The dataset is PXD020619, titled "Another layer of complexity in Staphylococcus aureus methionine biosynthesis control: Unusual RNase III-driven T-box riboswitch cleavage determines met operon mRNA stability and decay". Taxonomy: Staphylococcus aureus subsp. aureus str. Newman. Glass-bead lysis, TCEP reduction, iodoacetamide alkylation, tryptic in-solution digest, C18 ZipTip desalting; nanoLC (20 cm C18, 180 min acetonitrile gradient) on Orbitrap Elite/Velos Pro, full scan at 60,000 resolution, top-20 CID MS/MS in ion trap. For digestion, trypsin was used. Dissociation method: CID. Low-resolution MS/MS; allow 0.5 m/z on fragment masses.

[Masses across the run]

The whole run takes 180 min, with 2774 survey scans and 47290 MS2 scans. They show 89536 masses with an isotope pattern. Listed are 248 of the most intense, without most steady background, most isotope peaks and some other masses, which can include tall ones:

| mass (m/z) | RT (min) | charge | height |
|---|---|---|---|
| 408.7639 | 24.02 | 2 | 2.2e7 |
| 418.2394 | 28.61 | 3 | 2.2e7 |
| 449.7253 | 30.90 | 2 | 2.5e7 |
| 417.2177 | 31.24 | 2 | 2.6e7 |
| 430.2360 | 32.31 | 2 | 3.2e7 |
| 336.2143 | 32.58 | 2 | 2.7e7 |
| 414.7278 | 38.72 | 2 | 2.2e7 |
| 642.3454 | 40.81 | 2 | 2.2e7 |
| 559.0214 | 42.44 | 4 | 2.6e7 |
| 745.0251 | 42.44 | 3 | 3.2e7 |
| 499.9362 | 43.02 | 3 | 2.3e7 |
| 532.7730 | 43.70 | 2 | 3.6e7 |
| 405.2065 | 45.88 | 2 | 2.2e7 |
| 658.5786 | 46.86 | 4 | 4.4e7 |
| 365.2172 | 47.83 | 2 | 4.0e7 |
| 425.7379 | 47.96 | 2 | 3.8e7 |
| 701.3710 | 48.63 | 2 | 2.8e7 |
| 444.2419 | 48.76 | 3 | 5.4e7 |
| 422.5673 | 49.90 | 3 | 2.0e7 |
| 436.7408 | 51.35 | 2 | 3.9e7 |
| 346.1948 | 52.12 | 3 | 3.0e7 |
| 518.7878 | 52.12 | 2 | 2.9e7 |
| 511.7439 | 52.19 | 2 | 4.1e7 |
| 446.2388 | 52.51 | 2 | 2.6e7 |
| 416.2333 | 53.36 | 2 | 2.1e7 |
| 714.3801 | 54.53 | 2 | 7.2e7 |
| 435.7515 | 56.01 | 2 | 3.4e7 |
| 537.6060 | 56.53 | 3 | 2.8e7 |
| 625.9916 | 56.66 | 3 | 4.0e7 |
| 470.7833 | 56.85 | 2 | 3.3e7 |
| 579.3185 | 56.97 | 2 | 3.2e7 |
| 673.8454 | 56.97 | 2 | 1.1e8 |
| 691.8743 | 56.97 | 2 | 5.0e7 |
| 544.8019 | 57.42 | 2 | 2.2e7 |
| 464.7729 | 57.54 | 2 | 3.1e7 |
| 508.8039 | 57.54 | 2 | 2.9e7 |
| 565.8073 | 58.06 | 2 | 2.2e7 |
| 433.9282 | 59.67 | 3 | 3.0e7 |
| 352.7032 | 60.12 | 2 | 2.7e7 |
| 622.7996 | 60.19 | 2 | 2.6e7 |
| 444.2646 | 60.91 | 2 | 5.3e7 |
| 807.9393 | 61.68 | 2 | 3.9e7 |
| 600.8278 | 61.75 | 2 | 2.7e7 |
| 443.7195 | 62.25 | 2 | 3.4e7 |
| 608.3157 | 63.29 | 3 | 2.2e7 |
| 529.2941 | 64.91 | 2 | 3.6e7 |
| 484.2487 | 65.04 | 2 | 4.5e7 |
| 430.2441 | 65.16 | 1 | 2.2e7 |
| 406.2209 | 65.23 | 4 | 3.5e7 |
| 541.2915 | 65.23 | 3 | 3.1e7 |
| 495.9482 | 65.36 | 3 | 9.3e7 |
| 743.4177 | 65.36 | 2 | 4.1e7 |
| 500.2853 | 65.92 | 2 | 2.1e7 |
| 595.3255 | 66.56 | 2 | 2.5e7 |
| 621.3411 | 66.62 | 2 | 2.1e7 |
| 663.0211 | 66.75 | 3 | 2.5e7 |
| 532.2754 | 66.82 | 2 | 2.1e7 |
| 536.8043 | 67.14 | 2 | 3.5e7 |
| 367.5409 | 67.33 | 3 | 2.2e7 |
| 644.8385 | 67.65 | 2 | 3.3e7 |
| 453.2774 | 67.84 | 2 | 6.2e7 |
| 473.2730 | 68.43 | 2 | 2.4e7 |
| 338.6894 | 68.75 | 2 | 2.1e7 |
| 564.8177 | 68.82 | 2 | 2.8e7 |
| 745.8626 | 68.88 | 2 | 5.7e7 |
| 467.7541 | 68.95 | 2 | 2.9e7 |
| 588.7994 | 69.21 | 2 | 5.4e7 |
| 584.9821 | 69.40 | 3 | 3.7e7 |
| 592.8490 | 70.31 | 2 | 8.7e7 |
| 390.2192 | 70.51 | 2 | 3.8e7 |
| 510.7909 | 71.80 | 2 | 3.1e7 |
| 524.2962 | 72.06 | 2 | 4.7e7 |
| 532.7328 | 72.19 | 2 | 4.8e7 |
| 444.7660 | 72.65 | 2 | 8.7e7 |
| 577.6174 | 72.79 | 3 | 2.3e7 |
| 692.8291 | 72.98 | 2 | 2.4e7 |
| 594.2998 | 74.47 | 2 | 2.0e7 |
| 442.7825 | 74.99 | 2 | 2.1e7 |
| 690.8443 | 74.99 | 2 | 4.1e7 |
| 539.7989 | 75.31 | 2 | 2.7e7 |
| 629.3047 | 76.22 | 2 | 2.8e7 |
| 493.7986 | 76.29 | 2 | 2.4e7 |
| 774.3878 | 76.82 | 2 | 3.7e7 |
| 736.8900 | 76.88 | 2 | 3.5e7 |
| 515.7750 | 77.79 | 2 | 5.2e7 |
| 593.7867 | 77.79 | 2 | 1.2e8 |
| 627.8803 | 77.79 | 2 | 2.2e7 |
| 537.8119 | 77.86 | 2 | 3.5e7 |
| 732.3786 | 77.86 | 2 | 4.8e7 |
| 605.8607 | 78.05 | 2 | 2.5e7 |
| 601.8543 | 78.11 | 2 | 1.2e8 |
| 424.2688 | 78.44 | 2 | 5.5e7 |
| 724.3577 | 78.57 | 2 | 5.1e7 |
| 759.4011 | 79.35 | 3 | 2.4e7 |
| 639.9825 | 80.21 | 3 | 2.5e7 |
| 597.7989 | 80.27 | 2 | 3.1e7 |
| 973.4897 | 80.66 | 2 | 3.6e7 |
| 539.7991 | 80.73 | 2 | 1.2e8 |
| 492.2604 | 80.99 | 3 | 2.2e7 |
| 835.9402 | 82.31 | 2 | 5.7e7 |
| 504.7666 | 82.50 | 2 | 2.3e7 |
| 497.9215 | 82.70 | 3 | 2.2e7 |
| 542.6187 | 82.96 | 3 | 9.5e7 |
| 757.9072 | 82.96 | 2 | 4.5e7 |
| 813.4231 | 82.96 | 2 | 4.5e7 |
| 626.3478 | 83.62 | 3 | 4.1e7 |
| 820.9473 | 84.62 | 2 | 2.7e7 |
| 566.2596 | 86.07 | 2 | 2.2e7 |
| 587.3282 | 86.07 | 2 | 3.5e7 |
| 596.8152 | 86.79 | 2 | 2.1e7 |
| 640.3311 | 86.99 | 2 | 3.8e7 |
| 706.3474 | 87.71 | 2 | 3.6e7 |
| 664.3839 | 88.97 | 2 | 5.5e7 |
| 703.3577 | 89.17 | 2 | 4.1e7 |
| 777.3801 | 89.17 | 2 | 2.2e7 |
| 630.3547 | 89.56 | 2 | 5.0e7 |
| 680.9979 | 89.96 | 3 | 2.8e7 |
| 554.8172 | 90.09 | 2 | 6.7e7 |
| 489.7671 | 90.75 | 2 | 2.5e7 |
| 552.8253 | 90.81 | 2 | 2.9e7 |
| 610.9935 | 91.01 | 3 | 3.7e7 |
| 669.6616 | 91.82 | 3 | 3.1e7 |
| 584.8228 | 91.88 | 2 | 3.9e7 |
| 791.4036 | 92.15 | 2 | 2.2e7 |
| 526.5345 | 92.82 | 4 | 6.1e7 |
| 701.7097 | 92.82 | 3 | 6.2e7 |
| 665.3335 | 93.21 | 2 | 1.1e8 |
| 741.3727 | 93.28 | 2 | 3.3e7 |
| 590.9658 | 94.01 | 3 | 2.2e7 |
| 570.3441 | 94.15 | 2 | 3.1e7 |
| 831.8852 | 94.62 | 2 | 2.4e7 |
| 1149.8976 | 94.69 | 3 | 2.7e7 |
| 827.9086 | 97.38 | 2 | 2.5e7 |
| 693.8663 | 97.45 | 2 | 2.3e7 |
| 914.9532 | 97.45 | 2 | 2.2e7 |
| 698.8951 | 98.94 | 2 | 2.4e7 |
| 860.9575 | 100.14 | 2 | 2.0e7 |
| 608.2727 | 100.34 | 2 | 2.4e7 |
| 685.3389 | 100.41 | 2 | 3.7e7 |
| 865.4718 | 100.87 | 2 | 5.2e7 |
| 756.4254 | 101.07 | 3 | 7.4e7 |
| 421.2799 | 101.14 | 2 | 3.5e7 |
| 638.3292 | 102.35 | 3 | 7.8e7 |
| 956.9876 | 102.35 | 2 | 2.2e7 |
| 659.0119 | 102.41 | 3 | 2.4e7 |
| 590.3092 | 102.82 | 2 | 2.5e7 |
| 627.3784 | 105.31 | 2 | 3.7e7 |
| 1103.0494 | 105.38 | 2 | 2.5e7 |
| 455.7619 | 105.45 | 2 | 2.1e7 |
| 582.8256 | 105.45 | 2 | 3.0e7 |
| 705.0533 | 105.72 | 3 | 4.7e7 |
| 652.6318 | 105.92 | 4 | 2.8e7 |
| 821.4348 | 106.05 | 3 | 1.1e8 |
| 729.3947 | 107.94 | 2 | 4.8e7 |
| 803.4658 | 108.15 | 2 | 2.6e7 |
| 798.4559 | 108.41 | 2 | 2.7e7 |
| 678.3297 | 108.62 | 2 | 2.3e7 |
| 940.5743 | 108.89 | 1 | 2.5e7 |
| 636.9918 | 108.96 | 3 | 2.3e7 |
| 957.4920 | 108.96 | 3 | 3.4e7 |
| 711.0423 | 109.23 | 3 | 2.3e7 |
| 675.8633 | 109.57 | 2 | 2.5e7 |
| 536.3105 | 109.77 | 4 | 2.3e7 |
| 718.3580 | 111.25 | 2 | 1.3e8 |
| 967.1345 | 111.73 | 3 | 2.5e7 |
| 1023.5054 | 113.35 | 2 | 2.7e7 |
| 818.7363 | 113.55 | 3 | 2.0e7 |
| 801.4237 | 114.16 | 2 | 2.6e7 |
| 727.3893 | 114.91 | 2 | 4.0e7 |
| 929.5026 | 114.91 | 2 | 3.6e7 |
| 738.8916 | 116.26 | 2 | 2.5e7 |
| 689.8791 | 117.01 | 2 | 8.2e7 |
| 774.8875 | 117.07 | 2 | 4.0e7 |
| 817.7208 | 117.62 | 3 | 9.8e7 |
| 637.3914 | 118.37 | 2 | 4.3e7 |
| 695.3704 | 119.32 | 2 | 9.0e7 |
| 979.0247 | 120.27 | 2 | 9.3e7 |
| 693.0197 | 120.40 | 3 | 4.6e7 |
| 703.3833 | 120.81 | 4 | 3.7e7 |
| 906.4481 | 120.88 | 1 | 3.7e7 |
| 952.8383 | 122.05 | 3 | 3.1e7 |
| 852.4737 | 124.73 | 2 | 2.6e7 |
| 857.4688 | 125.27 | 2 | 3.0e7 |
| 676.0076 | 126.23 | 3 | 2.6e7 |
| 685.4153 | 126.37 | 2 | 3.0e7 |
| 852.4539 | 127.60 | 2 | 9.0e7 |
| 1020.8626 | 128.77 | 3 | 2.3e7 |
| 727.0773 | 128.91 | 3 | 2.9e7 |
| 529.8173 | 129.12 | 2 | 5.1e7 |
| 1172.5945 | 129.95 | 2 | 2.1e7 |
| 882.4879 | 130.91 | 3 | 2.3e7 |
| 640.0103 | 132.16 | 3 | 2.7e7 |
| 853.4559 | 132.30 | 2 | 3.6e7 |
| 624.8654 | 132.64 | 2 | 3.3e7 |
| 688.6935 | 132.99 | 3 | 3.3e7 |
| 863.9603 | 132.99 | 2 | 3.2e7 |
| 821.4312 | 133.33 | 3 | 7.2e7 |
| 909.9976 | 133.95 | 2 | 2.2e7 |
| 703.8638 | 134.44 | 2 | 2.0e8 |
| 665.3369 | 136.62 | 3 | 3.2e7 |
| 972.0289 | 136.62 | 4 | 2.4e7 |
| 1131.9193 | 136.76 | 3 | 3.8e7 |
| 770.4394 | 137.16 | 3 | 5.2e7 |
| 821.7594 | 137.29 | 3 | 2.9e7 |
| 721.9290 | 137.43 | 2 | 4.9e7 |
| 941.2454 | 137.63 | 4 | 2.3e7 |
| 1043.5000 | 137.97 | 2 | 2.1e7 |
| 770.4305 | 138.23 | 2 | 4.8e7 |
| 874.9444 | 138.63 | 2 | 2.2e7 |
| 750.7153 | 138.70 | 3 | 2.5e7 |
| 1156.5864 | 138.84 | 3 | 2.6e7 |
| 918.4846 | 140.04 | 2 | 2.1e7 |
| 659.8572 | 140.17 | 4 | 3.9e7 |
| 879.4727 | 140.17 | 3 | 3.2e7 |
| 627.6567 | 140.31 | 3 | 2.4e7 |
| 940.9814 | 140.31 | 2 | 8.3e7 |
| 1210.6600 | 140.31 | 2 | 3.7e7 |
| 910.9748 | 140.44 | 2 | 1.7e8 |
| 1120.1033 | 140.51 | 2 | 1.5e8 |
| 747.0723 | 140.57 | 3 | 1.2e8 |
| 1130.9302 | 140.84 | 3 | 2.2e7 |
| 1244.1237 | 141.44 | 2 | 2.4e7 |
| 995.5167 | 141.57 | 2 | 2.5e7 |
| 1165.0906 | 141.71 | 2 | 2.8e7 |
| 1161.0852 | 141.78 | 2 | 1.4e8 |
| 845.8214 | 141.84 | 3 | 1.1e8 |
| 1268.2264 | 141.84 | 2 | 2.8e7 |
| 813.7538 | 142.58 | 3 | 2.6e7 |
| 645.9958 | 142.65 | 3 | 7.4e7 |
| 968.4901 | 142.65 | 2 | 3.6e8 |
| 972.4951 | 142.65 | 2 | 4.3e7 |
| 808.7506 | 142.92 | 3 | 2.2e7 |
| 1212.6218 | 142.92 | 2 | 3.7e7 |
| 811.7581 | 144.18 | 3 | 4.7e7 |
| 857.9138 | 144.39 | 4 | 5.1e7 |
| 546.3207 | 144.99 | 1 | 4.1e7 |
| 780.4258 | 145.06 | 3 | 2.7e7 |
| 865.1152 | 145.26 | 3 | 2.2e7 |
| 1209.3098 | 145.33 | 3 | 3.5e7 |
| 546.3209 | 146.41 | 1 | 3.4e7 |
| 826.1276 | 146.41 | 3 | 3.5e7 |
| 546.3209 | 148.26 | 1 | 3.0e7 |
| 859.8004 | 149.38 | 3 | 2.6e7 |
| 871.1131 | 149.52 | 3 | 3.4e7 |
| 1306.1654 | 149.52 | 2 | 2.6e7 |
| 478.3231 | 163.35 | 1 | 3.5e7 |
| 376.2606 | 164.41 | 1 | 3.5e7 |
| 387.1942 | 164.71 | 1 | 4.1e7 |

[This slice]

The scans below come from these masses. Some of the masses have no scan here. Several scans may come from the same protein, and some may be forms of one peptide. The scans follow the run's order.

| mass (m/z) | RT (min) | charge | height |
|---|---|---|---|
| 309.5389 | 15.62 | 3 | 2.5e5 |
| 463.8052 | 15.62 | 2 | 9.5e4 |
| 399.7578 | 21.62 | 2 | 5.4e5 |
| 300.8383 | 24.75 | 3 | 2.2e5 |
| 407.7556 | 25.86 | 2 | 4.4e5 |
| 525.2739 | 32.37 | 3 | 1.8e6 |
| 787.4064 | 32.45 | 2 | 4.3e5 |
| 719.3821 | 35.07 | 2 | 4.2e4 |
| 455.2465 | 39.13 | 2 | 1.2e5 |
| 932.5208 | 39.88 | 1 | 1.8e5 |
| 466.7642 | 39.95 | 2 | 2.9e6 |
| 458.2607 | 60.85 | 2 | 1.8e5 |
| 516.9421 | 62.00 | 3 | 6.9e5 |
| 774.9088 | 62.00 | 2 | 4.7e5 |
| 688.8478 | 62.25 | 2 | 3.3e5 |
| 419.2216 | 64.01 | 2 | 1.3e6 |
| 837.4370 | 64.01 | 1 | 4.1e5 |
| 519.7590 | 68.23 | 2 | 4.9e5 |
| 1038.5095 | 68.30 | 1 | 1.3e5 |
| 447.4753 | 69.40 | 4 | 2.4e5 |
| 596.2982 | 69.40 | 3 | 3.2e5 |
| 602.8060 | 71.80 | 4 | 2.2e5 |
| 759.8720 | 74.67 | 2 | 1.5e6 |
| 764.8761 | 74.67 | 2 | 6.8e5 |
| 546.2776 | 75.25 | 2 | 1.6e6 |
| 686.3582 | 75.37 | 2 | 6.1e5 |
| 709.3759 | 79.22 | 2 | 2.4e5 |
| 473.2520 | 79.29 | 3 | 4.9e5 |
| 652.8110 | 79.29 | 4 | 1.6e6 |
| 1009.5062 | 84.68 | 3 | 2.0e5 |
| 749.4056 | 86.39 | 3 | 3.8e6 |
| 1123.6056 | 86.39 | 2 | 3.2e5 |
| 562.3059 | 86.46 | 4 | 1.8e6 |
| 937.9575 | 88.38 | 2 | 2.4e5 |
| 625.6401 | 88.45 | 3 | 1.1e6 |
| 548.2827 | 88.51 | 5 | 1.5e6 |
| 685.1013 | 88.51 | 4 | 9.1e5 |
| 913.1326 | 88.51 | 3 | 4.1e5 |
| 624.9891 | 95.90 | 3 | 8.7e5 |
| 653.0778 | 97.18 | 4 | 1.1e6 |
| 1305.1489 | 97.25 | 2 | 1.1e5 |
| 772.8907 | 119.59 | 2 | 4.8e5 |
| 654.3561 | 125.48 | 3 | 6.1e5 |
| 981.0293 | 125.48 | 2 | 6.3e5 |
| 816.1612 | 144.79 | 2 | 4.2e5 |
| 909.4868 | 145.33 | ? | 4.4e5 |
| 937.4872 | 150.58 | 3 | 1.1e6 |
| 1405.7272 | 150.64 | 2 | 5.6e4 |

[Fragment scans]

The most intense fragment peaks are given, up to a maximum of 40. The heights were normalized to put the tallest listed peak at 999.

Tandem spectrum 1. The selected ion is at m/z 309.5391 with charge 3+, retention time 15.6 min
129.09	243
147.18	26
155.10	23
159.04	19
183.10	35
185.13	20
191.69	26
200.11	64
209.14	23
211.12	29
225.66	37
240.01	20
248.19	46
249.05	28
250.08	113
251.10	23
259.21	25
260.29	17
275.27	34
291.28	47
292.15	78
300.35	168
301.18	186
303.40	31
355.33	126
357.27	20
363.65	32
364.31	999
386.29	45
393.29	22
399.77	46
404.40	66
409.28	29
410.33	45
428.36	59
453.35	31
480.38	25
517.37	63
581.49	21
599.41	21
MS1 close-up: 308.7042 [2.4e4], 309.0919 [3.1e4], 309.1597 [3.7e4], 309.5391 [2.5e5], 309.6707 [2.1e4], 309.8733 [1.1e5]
Annotation:
y1-H2O 129.09
y1 147.18
b2 200.11
y4-H2O^2 250.08
y4^2 259.21
y2 275.27
y6-H2O^2 355.33
y6^2 364.31
y3-H2O 386.29
y3 404.40
b4 410.33
y7^2 428.36
y4 517.37
First choice: AKPLLEKK
Match confidence: 99%
From: Lipoprotein (NWMN_0782, A0A0H3K6X5)

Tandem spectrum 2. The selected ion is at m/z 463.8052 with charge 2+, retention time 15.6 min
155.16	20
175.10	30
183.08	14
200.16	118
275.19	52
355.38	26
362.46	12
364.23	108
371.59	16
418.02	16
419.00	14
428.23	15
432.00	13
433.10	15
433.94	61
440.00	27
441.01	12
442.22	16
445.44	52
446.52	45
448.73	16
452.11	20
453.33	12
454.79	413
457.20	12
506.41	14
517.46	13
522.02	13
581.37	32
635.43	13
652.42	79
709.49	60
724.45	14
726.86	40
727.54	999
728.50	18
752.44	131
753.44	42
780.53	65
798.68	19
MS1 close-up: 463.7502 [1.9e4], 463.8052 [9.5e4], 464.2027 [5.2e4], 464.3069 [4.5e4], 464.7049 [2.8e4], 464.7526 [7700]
The same neutral mass as scan 1, in a different charge state and at about the same time. Recurring here: scan 1's b2, y2 and y6^2.
Annotation:
b2 200.16
y2 275.19
y6-H2O^2 355.38
y6^2 364.23
precursor-H2O^2 454.79
b6 652.42
y6-H2O 709.49
y6 727.54
y6 13C 728.50
a7 752.44
b7 780.53
First choice: AKPLLEKK
Match confidence: 98%
From: Lipoprotein (NWMN_0782, A0A0H3K6X5)

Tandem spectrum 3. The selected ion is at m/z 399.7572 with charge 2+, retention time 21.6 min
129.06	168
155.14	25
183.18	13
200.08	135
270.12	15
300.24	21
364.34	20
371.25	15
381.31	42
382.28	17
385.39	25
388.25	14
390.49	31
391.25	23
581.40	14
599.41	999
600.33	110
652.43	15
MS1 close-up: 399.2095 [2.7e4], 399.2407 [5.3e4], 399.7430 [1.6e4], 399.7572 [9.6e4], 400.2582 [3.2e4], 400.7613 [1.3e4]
Against scan 1, this peptide measures about 128.10 Da lighter. The peaks in common include that scan's b2. Shifted by that mass, divided by the ion's charge: that scan's y6^2 to 300.24 (y5^2 here), y7^2 to 364.34 (y6^2 here).
Annotation:
y1-H2O 129.06
b2-NH3 183.18
b2 200.08
y5^2 300.24
y6^2 364.34
y5-H2O 581.40
y5 599.41
y5 13C 600.33
b6 652.43
First choice: AKPLLEK
Match confidence: 98%
From: Lipoprotein (NWMN_0782, A0A0H3K6X5)

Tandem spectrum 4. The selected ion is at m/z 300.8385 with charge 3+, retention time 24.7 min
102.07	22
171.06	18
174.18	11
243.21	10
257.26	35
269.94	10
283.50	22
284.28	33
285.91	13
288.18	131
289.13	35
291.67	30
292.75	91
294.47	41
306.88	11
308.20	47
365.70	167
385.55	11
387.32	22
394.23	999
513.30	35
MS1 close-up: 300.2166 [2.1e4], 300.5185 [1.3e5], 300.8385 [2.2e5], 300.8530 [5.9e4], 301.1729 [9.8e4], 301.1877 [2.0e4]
Annotation:
y5^2 308.20
y6^2 365.70
y7^2 394.23
b5 513.30
First choice: LGDNIGRR
Match confidence: 99%
From: Protein RecA (recA, A6QGI4)

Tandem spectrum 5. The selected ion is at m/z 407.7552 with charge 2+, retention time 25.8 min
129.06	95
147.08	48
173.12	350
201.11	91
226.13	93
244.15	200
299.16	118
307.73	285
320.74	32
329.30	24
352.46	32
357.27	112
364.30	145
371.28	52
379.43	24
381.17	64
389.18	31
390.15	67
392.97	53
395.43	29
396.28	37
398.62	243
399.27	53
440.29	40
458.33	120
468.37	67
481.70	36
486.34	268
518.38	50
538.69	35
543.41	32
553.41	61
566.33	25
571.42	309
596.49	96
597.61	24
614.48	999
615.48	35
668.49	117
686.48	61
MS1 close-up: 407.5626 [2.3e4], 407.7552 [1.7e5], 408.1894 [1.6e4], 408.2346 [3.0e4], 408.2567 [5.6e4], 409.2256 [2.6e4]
Annotation:
y1-H2O 129.06
y1 147.08
a2 173.12
b2 201.11
y2-H2O 226.13
y2 244.15
y5^2 307.73
b3 329.30
y3 357.27
y6^2 364.30
precursor-H2O^2 398.62
b4-H2O 440.29
b4 458.33
y4-H2O 468.37
y4 486.34
a5 543.41
b5-H2O 553.41
b5 571.42
y5-H2O 596.49
y5-H2O 13C 597.61
y5 614.48
y5 13C 615.48
b6 668.49
First choice: SLKELPK
Match confidence: 99%
From: Lipoprotein (NWMN_0782, A0A0H3K6X5)

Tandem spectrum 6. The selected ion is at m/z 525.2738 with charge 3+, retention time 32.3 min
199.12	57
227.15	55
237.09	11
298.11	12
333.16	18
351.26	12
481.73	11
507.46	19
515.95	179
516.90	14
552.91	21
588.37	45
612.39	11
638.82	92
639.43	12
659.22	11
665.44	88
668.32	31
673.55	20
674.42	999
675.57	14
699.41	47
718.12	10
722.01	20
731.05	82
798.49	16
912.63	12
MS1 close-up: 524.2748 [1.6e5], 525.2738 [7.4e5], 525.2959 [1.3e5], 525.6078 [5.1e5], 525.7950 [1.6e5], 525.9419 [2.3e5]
Annotation:
a2 199.12
b2 227.15
y10^2 552.91
y11^2 588.37
y12^2 638.82
y13-H2O^2 665.44
y13^2 674.42
y14-H2O^2 722.01
y14^2 731.05
First choice: LLATAGEEKEQEGAK
Match confidence: 90%
From: Probable succinyl-diaminopimelate desuccinylase (NWMN_1929, A0A0H3K9H0)

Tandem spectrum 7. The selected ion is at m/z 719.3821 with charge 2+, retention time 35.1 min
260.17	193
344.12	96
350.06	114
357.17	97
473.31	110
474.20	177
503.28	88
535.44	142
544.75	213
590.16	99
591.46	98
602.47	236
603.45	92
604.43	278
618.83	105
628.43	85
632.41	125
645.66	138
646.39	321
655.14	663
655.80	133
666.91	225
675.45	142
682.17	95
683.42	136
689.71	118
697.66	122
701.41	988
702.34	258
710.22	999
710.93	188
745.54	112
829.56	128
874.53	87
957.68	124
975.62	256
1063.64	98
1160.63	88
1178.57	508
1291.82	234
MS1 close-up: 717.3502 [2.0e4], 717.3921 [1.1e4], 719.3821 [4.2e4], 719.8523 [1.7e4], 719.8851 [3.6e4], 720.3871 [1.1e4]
Annotation:
y2 260.17
b3 350.06
y3-H2O 357.17
y4 503.28
y10^2 602.47
b6-H2O 675.45
precursor-H2O^2 710.22
y6 745.54
y7 874.53
y8 975.62
b9 1063.64
b10-H2O 1160.63
b10 1178.57
b11 1291.82
First choice: FSDITENKKDIK
Match confidence: 99%
From: Lipoprotein (NWMN_0782, A0A0H3K6X5)

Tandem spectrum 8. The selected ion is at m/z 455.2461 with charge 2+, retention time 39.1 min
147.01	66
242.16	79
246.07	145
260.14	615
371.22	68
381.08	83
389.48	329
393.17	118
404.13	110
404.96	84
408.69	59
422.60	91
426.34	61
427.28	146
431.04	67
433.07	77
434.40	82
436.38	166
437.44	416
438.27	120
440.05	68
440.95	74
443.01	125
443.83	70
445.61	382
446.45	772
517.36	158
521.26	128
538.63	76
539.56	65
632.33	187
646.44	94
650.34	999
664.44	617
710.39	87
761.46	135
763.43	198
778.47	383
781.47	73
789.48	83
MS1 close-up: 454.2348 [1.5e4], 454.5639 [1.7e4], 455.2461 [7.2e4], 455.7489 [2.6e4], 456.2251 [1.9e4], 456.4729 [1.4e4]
Annotation:
y1 147.01
y2-H2O 242.16
b2 246.07
y2 260.14
y3-H2O 371.22
b3 393.17
precursor-H2O^2 446.45
y4 517.36
b4 521.26
b5-H2O 632.33
y5-H2O 646.44
b5 650.34
y5 664.44
y6-NH3 761.46
b6 763.43
y6 778.47
First choice: MNFKEIK
Match confidence: 99%
From: Biotin carboxyl carrier protein of acetyl-CoA carboxylase (accB, A0A0H3K8R5)

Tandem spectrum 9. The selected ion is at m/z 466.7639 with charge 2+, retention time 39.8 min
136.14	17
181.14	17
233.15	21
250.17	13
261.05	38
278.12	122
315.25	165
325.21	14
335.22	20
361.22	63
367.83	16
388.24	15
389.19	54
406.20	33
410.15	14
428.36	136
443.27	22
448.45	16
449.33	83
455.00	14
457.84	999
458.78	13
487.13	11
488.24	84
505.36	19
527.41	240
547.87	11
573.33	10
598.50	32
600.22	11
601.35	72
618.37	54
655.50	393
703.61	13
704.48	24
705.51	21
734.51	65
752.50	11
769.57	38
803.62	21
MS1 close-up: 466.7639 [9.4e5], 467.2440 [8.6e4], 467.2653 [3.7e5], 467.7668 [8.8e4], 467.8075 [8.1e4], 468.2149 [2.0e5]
Annotation:
b2-NH3 261.05
b2 278.12
y3 315.25
b3 335.22
b4-NH3 389.19
b4 406.20
y4 428.36
precursor-H2O^2 457.84
b5-NH3 488.24
b5 505.36
y5 527.41
y6 598.50
b6-NH3 601.35
b6 618.37
y7 655.50
y8 769.57
First choice: YNGAVIPAK
Match confidence: 99%
From: Lipoprotein (NWMN_0782, A0A0H3K6X5)

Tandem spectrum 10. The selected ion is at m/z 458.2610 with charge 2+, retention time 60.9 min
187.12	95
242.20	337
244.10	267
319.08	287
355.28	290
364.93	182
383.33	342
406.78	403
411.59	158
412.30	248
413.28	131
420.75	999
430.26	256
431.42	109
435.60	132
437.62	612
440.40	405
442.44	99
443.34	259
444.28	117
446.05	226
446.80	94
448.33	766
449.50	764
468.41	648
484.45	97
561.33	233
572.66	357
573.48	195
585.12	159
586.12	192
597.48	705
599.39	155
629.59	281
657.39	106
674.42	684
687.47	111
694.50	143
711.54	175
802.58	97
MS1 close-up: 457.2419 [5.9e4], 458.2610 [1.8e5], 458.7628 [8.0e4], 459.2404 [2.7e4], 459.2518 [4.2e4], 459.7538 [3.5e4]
Annotation:
y2-H2O 187.12
b2 242.20
y3 319.08
b3 355.28
y4-H2O 430.26
y4 448.33
b4 468.41
y5 561.33
b5 597.48
y6-NH3 657.39
y6 674.42
b6-NH3 694.50
b6 711.54
y7 802.58
First choice: LKLLENEG
Match confidence: 99%
From: 3-phosphoshikimate 1-carboxyvinyltransferase (aroA, A6QH15)

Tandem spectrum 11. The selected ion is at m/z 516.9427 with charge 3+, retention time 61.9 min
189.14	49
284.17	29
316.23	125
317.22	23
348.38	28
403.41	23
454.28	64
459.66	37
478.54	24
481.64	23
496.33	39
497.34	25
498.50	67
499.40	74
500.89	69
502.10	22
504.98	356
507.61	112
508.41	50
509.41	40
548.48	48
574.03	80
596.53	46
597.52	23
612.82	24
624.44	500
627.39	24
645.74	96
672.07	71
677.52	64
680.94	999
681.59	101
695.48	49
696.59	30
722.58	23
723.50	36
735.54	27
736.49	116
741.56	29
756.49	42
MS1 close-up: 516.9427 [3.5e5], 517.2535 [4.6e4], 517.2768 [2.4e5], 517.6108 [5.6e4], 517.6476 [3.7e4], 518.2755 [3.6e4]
Annotation:
b2 189.14
b4 403.41
y5 548.48
y10^2 574.03
y11^2 624.44
b6 645.74
y6 677.52
y12^2 680.94
First choice: STLTEINIEDTKGK
Match confidence: 99%
From: Biotin carboxyl carrier protein of acetyl-CoA carboxylase (accB, A0A0H3K8R5)

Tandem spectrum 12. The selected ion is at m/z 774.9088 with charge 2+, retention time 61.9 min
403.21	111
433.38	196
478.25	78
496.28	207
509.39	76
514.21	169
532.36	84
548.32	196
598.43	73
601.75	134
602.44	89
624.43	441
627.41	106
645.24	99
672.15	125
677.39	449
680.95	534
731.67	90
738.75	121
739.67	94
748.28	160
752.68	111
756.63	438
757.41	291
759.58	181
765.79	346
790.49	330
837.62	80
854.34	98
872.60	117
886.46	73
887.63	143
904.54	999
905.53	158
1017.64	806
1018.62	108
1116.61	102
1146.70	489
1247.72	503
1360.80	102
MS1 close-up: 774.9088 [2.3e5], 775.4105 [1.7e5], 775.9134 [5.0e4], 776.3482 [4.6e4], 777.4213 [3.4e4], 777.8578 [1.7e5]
Same neutral mass as scan 11, at another charge and at about the same time. Recurring here: that scan's b4, y5, y6, y11^2 and y12^2.
Annotation:
b4 403.21
y4 433.38
y9^2 509.39
b5-H2O 514.21
b5 532.36
y5 548.32
y11^2 624.43
b6-H2O 627.41
y12-H2O^2 672.15
y6 677.39
y12^2 680.95
y13^2 731.67
b7 759.58
precursor-H2O^2 765.79
y7 790.49
b8 872.60
y8-H2O 886.46
y8 904.54
y8 13C 905.53
y9 1017.64
y9 13C 1018.62
b10 1116.61
y10 1146.70
y11 1247.72
y12 1360.80
First choice: STLTEINIEDTKGK
Match confidence: 99%
From: Biotin carboxyl carrier protein of acetyl-CoA carboxylase (accB, A0A0H3K8R5)

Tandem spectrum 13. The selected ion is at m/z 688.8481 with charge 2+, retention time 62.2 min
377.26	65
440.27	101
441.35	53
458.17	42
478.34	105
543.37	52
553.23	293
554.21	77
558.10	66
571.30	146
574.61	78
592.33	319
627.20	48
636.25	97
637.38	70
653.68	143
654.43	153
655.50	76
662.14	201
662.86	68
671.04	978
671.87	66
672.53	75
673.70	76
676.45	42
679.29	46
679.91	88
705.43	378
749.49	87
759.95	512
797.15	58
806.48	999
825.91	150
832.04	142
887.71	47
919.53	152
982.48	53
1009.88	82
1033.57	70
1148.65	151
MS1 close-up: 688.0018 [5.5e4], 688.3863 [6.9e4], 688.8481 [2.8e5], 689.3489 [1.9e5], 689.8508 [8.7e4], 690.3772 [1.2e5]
Annotation:
y3 377.26
b4-H2O 440.27
b4 458.17
y4 478.34
a5 543.37
b5-H2O 553.23
b5 571.30
y5 592.33
b6-H2O 654.43
b6-H2O 13C 655.50
b6 672.53
precursor-H2O^2 679.91
y6 705.43
y7 806.48
y8 919.53
b9-H2O 982.48
y9 1033.57
y10 1148.65
First choice: EVDNLTLNTTEK
Match confidence: 99%
From: Uncharacterized protein (NWMN_1220, A0A0H3K8C6)

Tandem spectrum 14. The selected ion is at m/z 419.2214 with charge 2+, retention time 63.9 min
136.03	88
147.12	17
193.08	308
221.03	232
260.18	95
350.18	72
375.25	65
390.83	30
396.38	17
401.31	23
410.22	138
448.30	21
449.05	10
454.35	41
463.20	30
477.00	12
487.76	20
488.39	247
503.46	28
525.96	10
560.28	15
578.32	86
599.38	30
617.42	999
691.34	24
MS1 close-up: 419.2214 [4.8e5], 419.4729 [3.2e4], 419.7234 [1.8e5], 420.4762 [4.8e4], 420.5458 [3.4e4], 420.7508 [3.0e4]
Annotation:
Imm-Y 136.03
y1 147.12
a2 193.08
b2 221.03
y2 260.18
b3 350.18
y3 375.25
y6^2 390.83
precursor-H2O^2 410.22
b4 463.20
y4 488.39
b5-H2O 560.28
b5 578.32
y5-H2O 599.38
y5 617.42
b6 691.34
First choice: GYELDIK
Match confidence: 99%
From: Lipoprotein (NWMN_0782, A0A0H3K6X5)

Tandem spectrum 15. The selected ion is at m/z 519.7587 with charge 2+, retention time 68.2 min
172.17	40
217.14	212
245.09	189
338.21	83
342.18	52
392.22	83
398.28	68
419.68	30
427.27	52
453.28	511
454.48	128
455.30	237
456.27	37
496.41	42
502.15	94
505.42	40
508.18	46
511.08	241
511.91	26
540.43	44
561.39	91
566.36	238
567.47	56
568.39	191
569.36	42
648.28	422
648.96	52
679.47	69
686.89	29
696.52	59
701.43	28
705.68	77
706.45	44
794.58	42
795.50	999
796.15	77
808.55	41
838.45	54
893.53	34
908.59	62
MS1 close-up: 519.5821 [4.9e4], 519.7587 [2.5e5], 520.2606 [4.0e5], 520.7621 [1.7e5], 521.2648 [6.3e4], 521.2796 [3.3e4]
Annotation:
y2 338.21
b3-H2O 342.18
y3 453.28
y3 13C 454.48
b4-H2O or y7^2 455.30
precursor-H2O^2 511.08
y4 566.36
y4 13C 567.47
b5-H2O 568.39
b5-H2O 13C 569.36
y5 679.47
b6 701.43
y6 808.55
First choice: ETELIDYR
Match confidence: 99%
From: 2-isopropylmalate synthase (leuA, A6QIQ3)

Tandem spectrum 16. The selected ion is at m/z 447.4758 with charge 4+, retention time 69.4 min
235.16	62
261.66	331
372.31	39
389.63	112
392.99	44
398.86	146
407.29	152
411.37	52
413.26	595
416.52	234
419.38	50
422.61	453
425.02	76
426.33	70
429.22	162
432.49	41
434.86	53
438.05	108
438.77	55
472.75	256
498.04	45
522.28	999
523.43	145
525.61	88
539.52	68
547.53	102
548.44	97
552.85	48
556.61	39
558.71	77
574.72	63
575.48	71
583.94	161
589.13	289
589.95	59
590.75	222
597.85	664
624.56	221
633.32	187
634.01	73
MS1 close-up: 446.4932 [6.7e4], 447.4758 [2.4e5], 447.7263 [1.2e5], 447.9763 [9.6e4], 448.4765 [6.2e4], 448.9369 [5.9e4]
Annotation:
y4^2 261.66
b10^3 398.86
b11^3 422.61
y12^3 or b4 472.75
y4 522.28
y4 13C 523.43
y9^2 525.61
b10^2 597.85
b11^2 633.32
First choice: QQDTKHELDVAPMFK
Match confidence: 99%
From: Probable succinyl-diaminopimelate desuccinylase (NWMN_1929, A0A0H3K9H0)

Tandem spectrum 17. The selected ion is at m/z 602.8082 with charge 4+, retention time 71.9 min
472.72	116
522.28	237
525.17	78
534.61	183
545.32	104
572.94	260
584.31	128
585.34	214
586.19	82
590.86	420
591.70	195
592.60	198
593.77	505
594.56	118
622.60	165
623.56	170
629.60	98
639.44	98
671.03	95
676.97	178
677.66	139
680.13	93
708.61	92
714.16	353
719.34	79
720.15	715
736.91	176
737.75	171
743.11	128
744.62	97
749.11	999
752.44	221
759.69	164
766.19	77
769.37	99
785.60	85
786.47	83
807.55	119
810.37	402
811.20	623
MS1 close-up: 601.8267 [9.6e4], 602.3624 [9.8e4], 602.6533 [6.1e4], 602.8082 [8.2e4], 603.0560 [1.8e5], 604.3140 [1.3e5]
Annotation:
y4 522.28
y9^2 525.17
y10^2 593.77
b11^2 680.13
y12^2 708.61
y18^3 720.15
b12^2 744.62
y19^3 749.11
y13^2 766.19
y7 807.55
First choice: YSELKQQDTKHELDVAPMFK picked at isotope +1
Match confidence: 95%
From: Probable succinyl-diaminopimelate desuccinylase (NWMN_1929, A0A0H3K9H0)

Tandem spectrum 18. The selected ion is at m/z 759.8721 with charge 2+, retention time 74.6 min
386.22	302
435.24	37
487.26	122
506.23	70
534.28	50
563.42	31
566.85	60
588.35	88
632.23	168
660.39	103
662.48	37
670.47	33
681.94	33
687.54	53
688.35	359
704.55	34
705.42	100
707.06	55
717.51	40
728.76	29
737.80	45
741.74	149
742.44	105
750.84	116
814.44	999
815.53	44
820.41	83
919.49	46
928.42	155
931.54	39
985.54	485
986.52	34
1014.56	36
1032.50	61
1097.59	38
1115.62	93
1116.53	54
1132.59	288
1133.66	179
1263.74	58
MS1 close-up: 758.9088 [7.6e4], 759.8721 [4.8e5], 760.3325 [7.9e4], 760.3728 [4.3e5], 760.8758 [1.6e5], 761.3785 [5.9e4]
Annotation:
y4 386.22
y5 487.26
a5 506.23
b5 534.28
a6 563.42
y11^2 566.85
y6 588.35
y12^2 632.23
y13^2 681.94
b7-NH3 688.35
b7 705.42
y7 717.51
precursor-H2O^2 750.84
y8 814.44
y8 13C 815.53
y9 928.42
b9 931.54
y10 985.54
y10 13C 986.52
b10-H2O 1014.56
b10 1032.50
b11-H2O or y11-NH3 1115.62
y11 1132.59
y12 1263.74
First choice: VGVMFGNPETTPGGR
Match confidence: 99%
From: Protein RecA (recA, A6QGI4)

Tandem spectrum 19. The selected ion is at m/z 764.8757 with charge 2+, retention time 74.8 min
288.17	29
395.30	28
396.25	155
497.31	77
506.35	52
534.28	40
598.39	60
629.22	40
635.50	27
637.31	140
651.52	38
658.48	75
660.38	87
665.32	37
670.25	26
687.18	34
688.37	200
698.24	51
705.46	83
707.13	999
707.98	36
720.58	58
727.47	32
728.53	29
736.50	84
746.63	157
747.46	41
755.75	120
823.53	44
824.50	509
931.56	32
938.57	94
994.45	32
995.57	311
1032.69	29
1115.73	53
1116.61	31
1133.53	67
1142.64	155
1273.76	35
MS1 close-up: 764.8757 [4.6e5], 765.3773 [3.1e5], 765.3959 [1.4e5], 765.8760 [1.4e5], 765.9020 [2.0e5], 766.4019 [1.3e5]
Relative to scan 18, this peptide measures about 10.01 Da heavier. The peaks in common include scan 18's b5, b7, b9 and b10. Moved by the same mass: that scan's y4 to 396.25, y5 to 497.31, y6 to 598.39, y7 to 727.47, y8 to 824.50.
Annotation:
y4 396.25
y5 497.31
a5 506.35
b5 534.28
y6 598.39
y12^2 637.31
b7-NH3 688.37
b7 705.46
y7 727.47
precursor-H2O^2 755.75
y8 824.50
b9 931.56
y9 938.57
y10 995.57
b10 1032.69
b11-H2O 1115.73
b11 1133.53
y11 1142.64
y12 1273.76
First choice: VGVMFGNPETTPGGR[+10.0083]
Match confidence: 99%
From: Protein RecA (recA, A6QGI4)

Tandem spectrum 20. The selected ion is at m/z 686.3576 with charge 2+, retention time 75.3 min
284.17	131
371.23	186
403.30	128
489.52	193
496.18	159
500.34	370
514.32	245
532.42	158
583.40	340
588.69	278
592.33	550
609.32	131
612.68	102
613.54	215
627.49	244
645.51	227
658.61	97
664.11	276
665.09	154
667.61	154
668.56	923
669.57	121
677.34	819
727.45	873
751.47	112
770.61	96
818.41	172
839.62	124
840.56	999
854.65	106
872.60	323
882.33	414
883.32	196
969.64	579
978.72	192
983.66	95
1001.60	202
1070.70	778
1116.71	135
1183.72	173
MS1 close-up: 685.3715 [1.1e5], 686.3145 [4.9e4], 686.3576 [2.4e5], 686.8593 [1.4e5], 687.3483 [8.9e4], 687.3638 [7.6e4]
Compared with scan 12, this peptide measures about 177.10 Da lighter. The peaks in common include scan 12's b4, b5, b8 and b10. Shifted by that mass: scan 12's y5 to 371.23 (y3 here), y6 to 500.34 (y4 here), y7 to 613.54 (y5 here), y8 to 727.45 (y6 here), y9 to 840.56 (y7 here).
Annotation:
b3-H2O 284.17
y3 371.23
b4 403.30
y4 500.34
b5-H2O 514.32
b5 532.42
y10^2 592.33
y5 613.54
b6-H2O 627.49
b6 645.51
precursor-H2O^2 677.34
y6 727.45
y7 840.56
b8-H2O 854.65
b8 872.60
y8 969.64
b9-H2O 983.66
b9 1001.60
y9 1070.70
b10 1116.71
y10 1183.72
First choice: STLTEINIEDTK[+8.0142]
Match confidence: 99%
From: Biotin carboxyl carrier protein of acetyl-CoA carboxylase (accB, A0A0H3K8R5)

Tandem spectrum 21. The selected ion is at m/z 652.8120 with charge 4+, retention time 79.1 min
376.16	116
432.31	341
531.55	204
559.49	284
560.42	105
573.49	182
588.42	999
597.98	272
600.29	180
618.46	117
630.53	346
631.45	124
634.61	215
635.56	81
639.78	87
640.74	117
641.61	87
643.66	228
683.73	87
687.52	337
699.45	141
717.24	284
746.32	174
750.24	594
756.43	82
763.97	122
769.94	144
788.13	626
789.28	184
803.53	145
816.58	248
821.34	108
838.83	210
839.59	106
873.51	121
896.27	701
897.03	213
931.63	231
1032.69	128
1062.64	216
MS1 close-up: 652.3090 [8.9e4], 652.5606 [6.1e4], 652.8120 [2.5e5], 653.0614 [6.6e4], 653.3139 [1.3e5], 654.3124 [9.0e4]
Annotation: none made
First choice: no confident match

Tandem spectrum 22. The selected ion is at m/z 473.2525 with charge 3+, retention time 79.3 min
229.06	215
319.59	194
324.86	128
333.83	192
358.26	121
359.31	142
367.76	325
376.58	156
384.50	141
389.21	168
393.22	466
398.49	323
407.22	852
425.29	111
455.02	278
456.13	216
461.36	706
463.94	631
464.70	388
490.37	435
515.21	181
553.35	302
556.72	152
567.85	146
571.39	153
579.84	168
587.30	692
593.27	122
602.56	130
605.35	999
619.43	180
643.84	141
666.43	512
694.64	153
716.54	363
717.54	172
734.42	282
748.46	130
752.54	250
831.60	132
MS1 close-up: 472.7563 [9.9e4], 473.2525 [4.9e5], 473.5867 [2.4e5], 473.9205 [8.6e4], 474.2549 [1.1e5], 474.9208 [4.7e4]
Annotation:
b6-H2O^2 324.86
b6^2 333.83
y3 389.21
b7-H2O^2 398.49
b7^2 407.22
b4 425.29
y4 490.37
b9^2 515.21
b5 553.35
y5 605.35
b6 666.43
y6-H2O 734.42
y6 752.54
First choice: SSHIQIFDTTLR
Match confidence: 99%
From: 2-isopropylmalate synthase (leuA, A6QIQ3)

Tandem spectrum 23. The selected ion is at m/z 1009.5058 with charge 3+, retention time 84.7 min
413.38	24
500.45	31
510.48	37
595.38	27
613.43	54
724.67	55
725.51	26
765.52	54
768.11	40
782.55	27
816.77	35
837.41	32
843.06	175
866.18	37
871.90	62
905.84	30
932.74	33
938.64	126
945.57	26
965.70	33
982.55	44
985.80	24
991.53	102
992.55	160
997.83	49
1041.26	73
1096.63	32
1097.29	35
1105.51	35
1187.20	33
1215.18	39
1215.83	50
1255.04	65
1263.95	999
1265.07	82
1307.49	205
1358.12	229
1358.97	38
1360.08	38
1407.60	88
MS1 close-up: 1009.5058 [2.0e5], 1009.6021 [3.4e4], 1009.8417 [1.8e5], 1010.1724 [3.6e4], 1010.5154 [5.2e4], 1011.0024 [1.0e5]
Annotation:
b4 413.38
b5 500.45
y23^3 843.06
b9 945.57
y20-H2O^2 1096.63
y20^2 1105.51
y21^2 1187.20
y22^2 1215.83
y23^2 1263.95
y24^2 1307.49
y25^2 1358.12
y26^2 1407.60
First choice: LVVTSPGYQSFNTPHQVLYTGN[+0.9840]SGTTTR
Match confidence: 30%
Competing matches: LVVTSPGYQSFN[+0.9840]TPHQVLYTGNSGTTTR, probability 25%; LVVTSPGYQSFNTPHQ[+0.9840]VLYTGNSGTTTR, probability 25%
From: 3-phosphoshikimate 1-carboxyvinyltransferase (aroA, A6QH15), if the peptide is right

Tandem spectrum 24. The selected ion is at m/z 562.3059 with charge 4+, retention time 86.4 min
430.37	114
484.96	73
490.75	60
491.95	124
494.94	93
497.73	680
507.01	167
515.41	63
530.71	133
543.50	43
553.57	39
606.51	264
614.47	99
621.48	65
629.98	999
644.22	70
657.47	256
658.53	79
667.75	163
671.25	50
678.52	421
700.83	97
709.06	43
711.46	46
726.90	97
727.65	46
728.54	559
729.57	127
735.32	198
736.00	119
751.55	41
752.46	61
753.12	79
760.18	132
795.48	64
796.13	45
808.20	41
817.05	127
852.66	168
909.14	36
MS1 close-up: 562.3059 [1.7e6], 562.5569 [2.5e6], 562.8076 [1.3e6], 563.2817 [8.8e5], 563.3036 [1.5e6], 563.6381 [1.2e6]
Annotation:
y4 430.37
y9^2 494.94
b15^3 530.71
y5 543.50
b17^3 606.51
b6 614.47
b12^2 629.98
y6 657.47
y6 13C 658.53
b13^2 678.52
y13^2 709.06
y7-NH3 711.46
y7 728.54
y7 13C 729.57
y14^2 752.46
b14^2 760.18
b15^2 795.48
y15^2 817.05
b16^2 852.66
b17^2 909.14
First choice: KDSIAVESAKDNPYANLIAVK
Match confidence: 99%
From: Lipoprotein (NWMN_0782, A0A0H3K6X5)

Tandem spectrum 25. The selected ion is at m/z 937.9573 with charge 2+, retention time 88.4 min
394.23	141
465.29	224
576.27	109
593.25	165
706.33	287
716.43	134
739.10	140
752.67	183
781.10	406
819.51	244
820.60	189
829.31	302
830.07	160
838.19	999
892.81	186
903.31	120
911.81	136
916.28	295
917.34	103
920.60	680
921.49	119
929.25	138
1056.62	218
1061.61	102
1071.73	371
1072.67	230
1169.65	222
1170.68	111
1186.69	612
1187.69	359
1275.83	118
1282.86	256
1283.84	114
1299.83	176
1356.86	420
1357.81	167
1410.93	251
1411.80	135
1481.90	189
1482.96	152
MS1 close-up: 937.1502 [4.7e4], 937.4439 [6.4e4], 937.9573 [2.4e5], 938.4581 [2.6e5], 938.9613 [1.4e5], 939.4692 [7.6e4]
Annotation:
y3 394.23
y4 465.29
b6 576.27
y5 593.25
y6 or b13^2 706.33
y13^2 752.67
y14^2 781.10
y7 819.51
y15-H2O^2 829.31
y15^2 838.19
precursor-H2O^2 929.25
b10 1056.62
y9 1071.73
y9 13C 1072.67
b11 1169.65
b11 13C 1170.68
y10 1186.69
y10 13C 1187.69
b12 1282.86
b12 13C 1283.84
y11 1299.83
y12 1356.86
y12 13C 1357.81
b13 1410.93
b13 13C 1411.80
b14 1481.90
b14 13C 1482.96
First choice: TVNGFGIDHDILQASC[+57.0215]K
Match confidence: 99%
From: 2-isopropylmalate synthase (leuA, A6QIQ3)

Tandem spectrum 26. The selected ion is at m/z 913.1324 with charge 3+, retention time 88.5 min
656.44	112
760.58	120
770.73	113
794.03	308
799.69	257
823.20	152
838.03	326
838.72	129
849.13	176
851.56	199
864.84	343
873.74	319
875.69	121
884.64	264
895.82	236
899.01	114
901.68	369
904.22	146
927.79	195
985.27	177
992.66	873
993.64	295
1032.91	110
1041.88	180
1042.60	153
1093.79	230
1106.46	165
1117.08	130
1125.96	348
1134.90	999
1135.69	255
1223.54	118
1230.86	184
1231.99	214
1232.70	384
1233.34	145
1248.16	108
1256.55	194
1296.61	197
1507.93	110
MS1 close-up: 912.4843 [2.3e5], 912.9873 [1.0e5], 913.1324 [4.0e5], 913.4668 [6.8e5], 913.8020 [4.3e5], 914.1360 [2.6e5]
Annotation:
b6 656.44
y20^3 799.69
b14^2 823.20
y21^3 838.03
b22^3 or b15-H2O^2 864.84
b15^2 873.74
y22^3 875.69
b8 884.64
y15^2 927.79
y16^2 985.27
y8 992.66
y8 13C 993.64
y17-H2O^2 1032.91
y17^2 1041.88
y9 1093.79
y18^2 1106.46
b19^2 1117.08
y19^2 1134.90
y10 1230.86
y21^2 1256.55
b22^2 1296.61
b13 1507.93
First choice: LLDKGEIDANYFQHTPYLNTEKK
Match confidence: 99%
From: Lipoprotein (NWMN_0782, A0A0H3K6X5)

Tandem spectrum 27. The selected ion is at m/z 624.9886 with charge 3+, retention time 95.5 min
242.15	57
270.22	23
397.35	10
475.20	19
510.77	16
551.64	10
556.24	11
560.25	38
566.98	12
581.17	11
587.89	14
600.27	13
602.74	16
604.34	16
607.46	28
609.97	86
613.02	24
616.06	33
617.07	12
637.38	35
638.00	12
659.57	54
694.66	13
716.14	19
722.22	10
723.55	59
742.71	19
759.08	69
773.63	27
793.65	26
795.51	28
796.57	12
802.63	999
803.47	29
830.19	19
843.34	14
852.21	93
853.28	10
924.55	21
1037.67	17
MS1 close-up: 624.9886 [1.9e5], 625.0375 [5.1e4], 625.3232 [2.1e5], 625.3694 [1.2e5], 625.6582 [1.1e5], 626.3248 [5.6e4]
Annotation:
a2 242.15
b2 270.22
y11^2 637.38
y13^2 723.55
y14^2 759.08
y15-H2O^2 793.65
y7 795.51
y7 13C 796.57
y15^2 802.63
y16^2 852.21
y8 924.55
First choice: [+57.0215]-IVSAGDVHLEPMAVYSK
Match confidence: 85%
From: Lipoprotein (NWMN_0782, A0A0H3K6X5)

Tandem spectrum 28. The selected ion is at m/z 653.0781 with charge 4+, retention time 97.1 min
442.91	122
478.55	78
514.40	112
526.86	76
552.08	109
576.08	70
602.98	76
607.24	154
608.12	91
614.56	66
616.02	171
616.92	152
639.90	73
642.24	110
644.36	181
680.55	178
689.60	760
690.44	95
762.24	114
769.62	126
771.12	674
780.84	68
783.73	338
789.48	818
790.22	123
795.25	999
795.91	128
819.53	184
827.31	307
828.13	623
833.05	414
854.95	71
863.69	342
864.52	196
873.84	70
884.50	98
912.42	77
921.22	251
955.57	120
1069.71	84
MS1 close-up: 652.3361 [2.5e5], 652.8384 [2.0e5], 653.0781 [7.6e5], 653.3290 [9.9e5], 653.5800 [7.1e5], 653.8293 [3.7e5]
Relative to scan 26, this peptide measures about 128.09 Da lighter. Shared peaks include that scan's b8 and b15^2. Moved by the same mass, divided by the ion's charge: scan 26's y15^2 to 863.69 (y14^2 here), y16^2 to 921.22 (y15^2 here), y21^3 to 795.25 (y20^3 here), y22^3 to 833.05 (y21^3 here).
Annotation:
b8^2 442.91
b9^2 478.55
y12^3 514.40
y9^2 552.08
y14^3 576.08
y15^3 614.56
y10^2 616.02
y11-H2O^2 680.55
y11^2 689.60
b7 769.62
y12^2 771.12
y20^3 795.25
y13^2 828.13
y21^3 833.05
y14^2 863.69
b15^2 873.84
b8 884.50
y15^2 921.22
b9 955.57
b10 1069.71
First choice: LLDKGEIDANYFQHTPYLNTEK
Match confidence: 99%
From: Lipoprotein (NWMN_0782, A0A0H3K6X5)

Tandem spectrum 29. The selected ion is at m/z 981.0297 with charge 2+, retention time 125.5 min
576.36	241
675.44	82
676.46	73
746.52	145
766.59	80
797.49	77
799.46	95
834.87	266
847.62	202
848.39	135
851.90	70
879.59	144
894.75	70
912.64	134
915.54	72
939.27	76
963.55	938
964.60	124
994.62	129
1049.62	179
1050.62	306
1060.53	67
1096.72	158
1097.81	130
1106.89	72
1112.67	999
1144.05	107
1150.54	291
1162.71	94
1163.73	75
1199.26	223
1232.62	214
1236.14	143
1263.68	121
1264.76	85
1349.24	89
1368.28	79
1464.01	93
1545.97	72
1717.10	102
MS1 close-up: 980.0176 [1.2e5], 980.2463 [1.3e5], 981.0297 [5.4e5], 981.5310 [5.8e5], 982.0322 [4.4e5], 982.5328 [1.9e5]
Annotation:
y5 576.36
y6 675.44
y7 746.52
b8 799.46
y8 847.62
b9-H2O 894.75
b9 912.64
y10 1049.62
b11-H2O 1096.72
b11-H2O 13C 1097.81
y11 1162.71
y11 13C 1163.73
y12 1263.68
y12 13C 1264.76
b15 1545.97
First choice: SVQAIAQTLTTTAVC[+57.0215]GLAR
Match confidence: 90%
From: 2-isopropylmalate synthase (leuA, A6QIQ3)

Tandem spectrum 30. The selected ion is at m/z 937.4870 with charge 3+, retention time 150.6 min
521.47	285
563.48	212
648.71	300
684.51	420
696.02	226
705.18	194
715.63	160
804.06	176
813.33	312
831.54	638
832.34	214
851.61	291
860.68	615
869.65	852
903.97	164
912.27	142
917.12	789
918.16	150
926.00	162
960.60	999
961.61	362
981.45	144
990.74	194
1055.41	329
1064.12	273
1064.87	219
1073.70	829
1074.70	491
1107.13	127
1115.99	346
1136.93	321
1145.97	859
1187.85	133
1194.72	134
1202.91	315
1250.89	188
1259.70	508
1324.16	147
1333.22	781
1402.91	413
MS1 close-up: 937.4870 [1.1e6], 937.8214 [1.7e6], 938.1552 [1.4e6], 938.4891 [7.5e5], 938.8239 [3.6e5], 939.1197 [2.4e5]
Annotation:
y4 521.47
b6-H2O 563.48
b13^2 648.71
y5 684.51
b14-H2O^2 696.02
b14^2 705.18
b16-H2O^2 804.06
b16^2 813.33
y6 831.54
b17-H2O^2 860.68
b17^2 869.65
b18-H2O^2 917.12
b18^2 926.00
y7 960.60
y7 13C 961.61
b19^2 990.74
b20^2 1064.12
y8 1073.70
y8 13C 1074.70
y19^2 1115.99
b21^2 1145.97
b22^2 1202.91
y11 1402.91
First choice: AVHSSVPFIGDNAIDTLLEFYNLFK
Match confidence: 90%
From: Probable succinyl-diaminopimelate desuccinylase (NWMN_1929, A0A0H3K9H0)

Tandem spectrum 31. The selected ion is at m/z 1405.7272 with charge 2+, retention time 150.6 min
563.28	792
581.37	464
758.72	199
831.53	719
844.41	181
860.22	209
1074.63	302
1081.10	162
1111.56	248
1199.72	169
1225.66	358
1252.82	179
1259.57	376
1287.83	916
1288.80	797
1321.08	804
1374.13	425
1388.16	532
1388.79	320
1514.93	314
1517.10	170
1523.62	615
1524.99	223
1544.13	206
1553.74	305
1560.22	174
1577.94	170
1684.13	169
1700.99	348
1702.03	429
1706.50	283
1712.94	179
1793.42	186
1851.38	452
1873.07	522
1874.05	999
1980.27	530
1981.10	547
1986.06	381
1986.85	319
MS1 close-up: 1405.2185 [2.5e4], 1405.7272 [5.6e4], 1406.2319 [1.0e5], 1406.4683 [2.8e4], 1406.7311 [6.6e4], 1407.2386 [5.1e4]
Annotation:
b6 581.37
y12^2 758.72
y6 831.53
y21-H2O^2 1199.72
y10 1287.83
y10 13C 1288.80
y23^2 1321.08
y14 1700.99
y14 13C 1702.03
y16 1873.07
y17 1986.06
First choice: AVHSSVPFIGDNAIDTLLEFYNLFK
Match confidence: 90%
From: Probable succinyl-diaminopimelate desuccinylase (NWMN_1929, A0A0H3K9H0)

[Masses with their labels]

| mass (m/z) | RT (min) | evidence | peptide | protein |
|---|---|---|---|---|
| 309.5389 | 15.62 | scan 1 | AKPLLEKK | Lipoprotein (A0A0H3K6X5) |
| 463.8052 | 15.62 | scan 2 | AKPLLEKK | Lipoprotein (A0A0H3K6X5) |
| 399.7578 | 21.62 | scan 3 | AKPLLEK | Lipoprotein (A0A0H3K6X5) |
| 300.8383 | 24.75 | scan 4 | LGDNIGRR | recA |
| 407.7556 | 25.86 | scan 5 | SLKELPK | Lipoprotein (A0A0H3K6X5) |
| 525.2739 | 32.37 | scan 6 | LLATAGEEKEQEGAK | Probable succinyl-diaminopimelate desuccinylase (A0A0H3K9H0) |
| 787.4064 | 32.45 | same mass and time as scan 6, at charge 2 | LLATAGEEKEQEGAK | Probable succinyl-diaminopimelate desuccinylase (A0A0H3K9H0) |
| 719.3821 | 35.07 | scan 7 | FSDITENKKDIK | Lipoprotein (A0A0H3K6X5) |
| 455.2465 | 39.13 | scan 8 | MNFKEIK | accB |
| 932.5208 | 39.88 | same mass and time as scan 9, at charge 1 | YNGAVIPAK | Lipoprotein (A0A0H3K6X5) |
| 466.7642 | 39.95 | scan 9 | YNGAVIPAK | Lipoprotein (A0A0H3K6X5) |
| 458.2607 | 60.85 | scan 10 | LKLLENEG | aroA |
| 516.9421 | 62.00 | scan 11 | STLTEINIEDTKGK | accB |
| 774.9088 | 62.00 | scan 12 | STLTEINIEDTKGK | accB |
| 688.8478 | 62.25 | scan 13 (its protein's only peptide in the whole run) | EVDNLTLNTTEK | Uncharacterized protein (A0A0H3K8C6) (rests on one peptide) |
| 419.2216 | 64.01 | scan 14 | GYELDIK | Lipoprotein (A0A0H3K6X5) |
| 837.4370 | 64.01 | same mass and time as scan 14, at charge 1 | GYELDIK | Lipoprotein (A0A0H3K6X5) |
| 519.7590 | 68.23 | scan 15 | ETELIDYR | leuA |
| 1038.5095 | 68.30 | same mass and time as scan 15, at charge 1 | ETELIDYR | leuA |
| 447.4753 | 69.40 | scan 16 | QQDTKHELDVAPMFK | Probable succinyl-diaminopimelate desuccinylase (A0A0H3K9H0) |
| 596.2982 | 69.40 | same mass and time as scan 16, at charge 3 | QQDTKHELDVAPMFK | Probable succinyl-diaminopimelate desuccinylase (A0A0H3K9H0) |
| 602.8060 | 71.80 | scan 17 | YSELKQQDTKHELDVAPMFK picked at isotope +1 | Probable succinyl-diaminopimelate desuccinylase (A0A0H3K9H0) |
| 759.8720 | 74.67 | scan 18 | VGVMFGNPETTPGGR | recA |
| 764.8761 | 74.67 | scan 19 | VGVMFGNPETTPGGR[+10.0083] | recA |
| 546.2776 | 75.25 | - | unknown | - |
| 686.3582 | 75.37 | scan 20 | STLTEINIEDTK[+8.0142] | accB |
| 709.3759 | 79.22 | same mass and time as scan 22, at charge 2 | SSHIQIFDTTLR | leuA |
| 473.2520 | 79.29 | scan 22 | SSHIQIFDTTLR | leuA |
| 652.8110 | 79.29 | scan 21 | unknown | - |
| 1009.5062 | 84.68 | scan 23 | LVVTSPGYQSFNTPHQVLYTGN[+0.9840]SGTTTR (only a guess) | aroA, if the peptide is right |
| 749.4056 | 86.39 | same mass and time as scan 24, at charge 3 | KDSIAVESAKDNPYANLIAVK | Lipoprotein (A0A0H3K6X5) |
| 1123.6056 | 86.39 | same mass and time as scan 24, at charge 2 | KDSIAVESAKDNPYANLIAVK | Lipoprotein (A0A0H3K6X5) |
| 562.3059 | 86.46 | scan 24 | KDSIAVESAKDNPYANLIAVK | Lipoprotein (A0A0H3K6X5) |
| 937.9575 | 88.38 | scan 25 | TVNGFGIDHDILQASC[+57.0215]K | leuA |
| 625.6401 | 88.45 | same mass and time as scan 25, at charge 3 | TVNGFGIDHDILQASC[+57.0215]K | leuA |
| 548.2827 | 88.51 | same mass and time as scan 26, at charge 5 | LLDKGEIDANYFQHTPYLNTEKK | Lipoprotein (A0A0H3K6X5) |
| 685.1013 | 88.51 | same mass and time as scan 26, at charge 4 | LLDKGEIDANYFQHTPYLNTEKK | Lipoprotein (A0A0H3K6X5) |
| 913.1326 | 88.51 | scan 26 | LLDKGEIDANYFQHTPYLNTEKK | Lipoprotein (A0A0H3K6X5) |
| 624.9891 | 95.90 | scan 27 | [+57.0215]-IVSAGDVHLEPMAVYSK | Lipoprotein (A0A0H3K6X5) |
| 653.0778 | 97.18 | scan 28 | LLDKGEIDANYFQHTPYLNTEK | Lipoprotein (A0A0H3K6X5) |
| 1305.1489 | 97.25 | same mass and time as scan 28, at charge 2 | LLDKGEIDANYFQHTPYLNTEK | Lipoprotein (A0A0H3K6X5) |
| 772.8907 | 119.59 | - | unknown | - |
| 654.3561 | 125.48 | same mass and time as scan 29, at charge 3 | SVQAIAQTLTTTAVC[+57.0215]GLAR | leuA |
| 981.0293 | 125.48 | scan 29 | SVQAIAQTLTTTAVC[+57.0215]GLAR | leuA |
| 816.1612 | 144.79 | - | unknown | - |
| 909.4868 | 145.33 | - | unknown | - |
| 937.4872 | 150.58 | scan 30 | AVHSSVPFIGDNAIDTLLEFYNLFK | Probable succinyl-diaminopimelate desuccinylase (A0A0H3K9H0) |
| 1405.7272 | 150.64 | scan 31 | AVHSSVPFIGDNAIDTLLEFYNLFK | Probable succinyl-diaminopimelate desuccinylase (A0A0H3K9H0) |

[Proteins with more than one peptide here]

- Scans 1, 2, 3, 5, 7, 9, 14, 24, 26, 27 and 28: 10 peptides of Lipoprotein (NWMN_0782, A0A0H3K6X5). These scans cover residues 49-63, 74-96, 102-118, 122-128, 167-178, 216-236 and 265-273 of its 273 residues.
- Scans 4, 18 and 19: 2 peptides of Protein RecA (recA, A6QGI4). These scans cover residues 28-35 and 198-212 of its 347 residues.
- Scans 6, 16, 17, 30 and 31: 4 peptides of Probable succinyl-diaminopimelate desuccinylase (NWMN_1929, A0A0H3K9H0). These scans cover residues 154-168, 210-234 and 237-256 of its 428 residues.
- Scans 8, 11, 12 and 20: 3 peptides of Biotin carboxyl carrier protein of acetyl-CoA carboxylase (accB, A0A0H3K8R5). These scans cover residues 1-7 and 16-29 of its 154 residues.
- Scans 15, 22, 25 and 29: 4 peptides of 2-isopropylmalate synthase (leuA, A6QIQ3). These scans cover residues 2-13, 57-75, 443-450 and 474-490 of its 509 residues.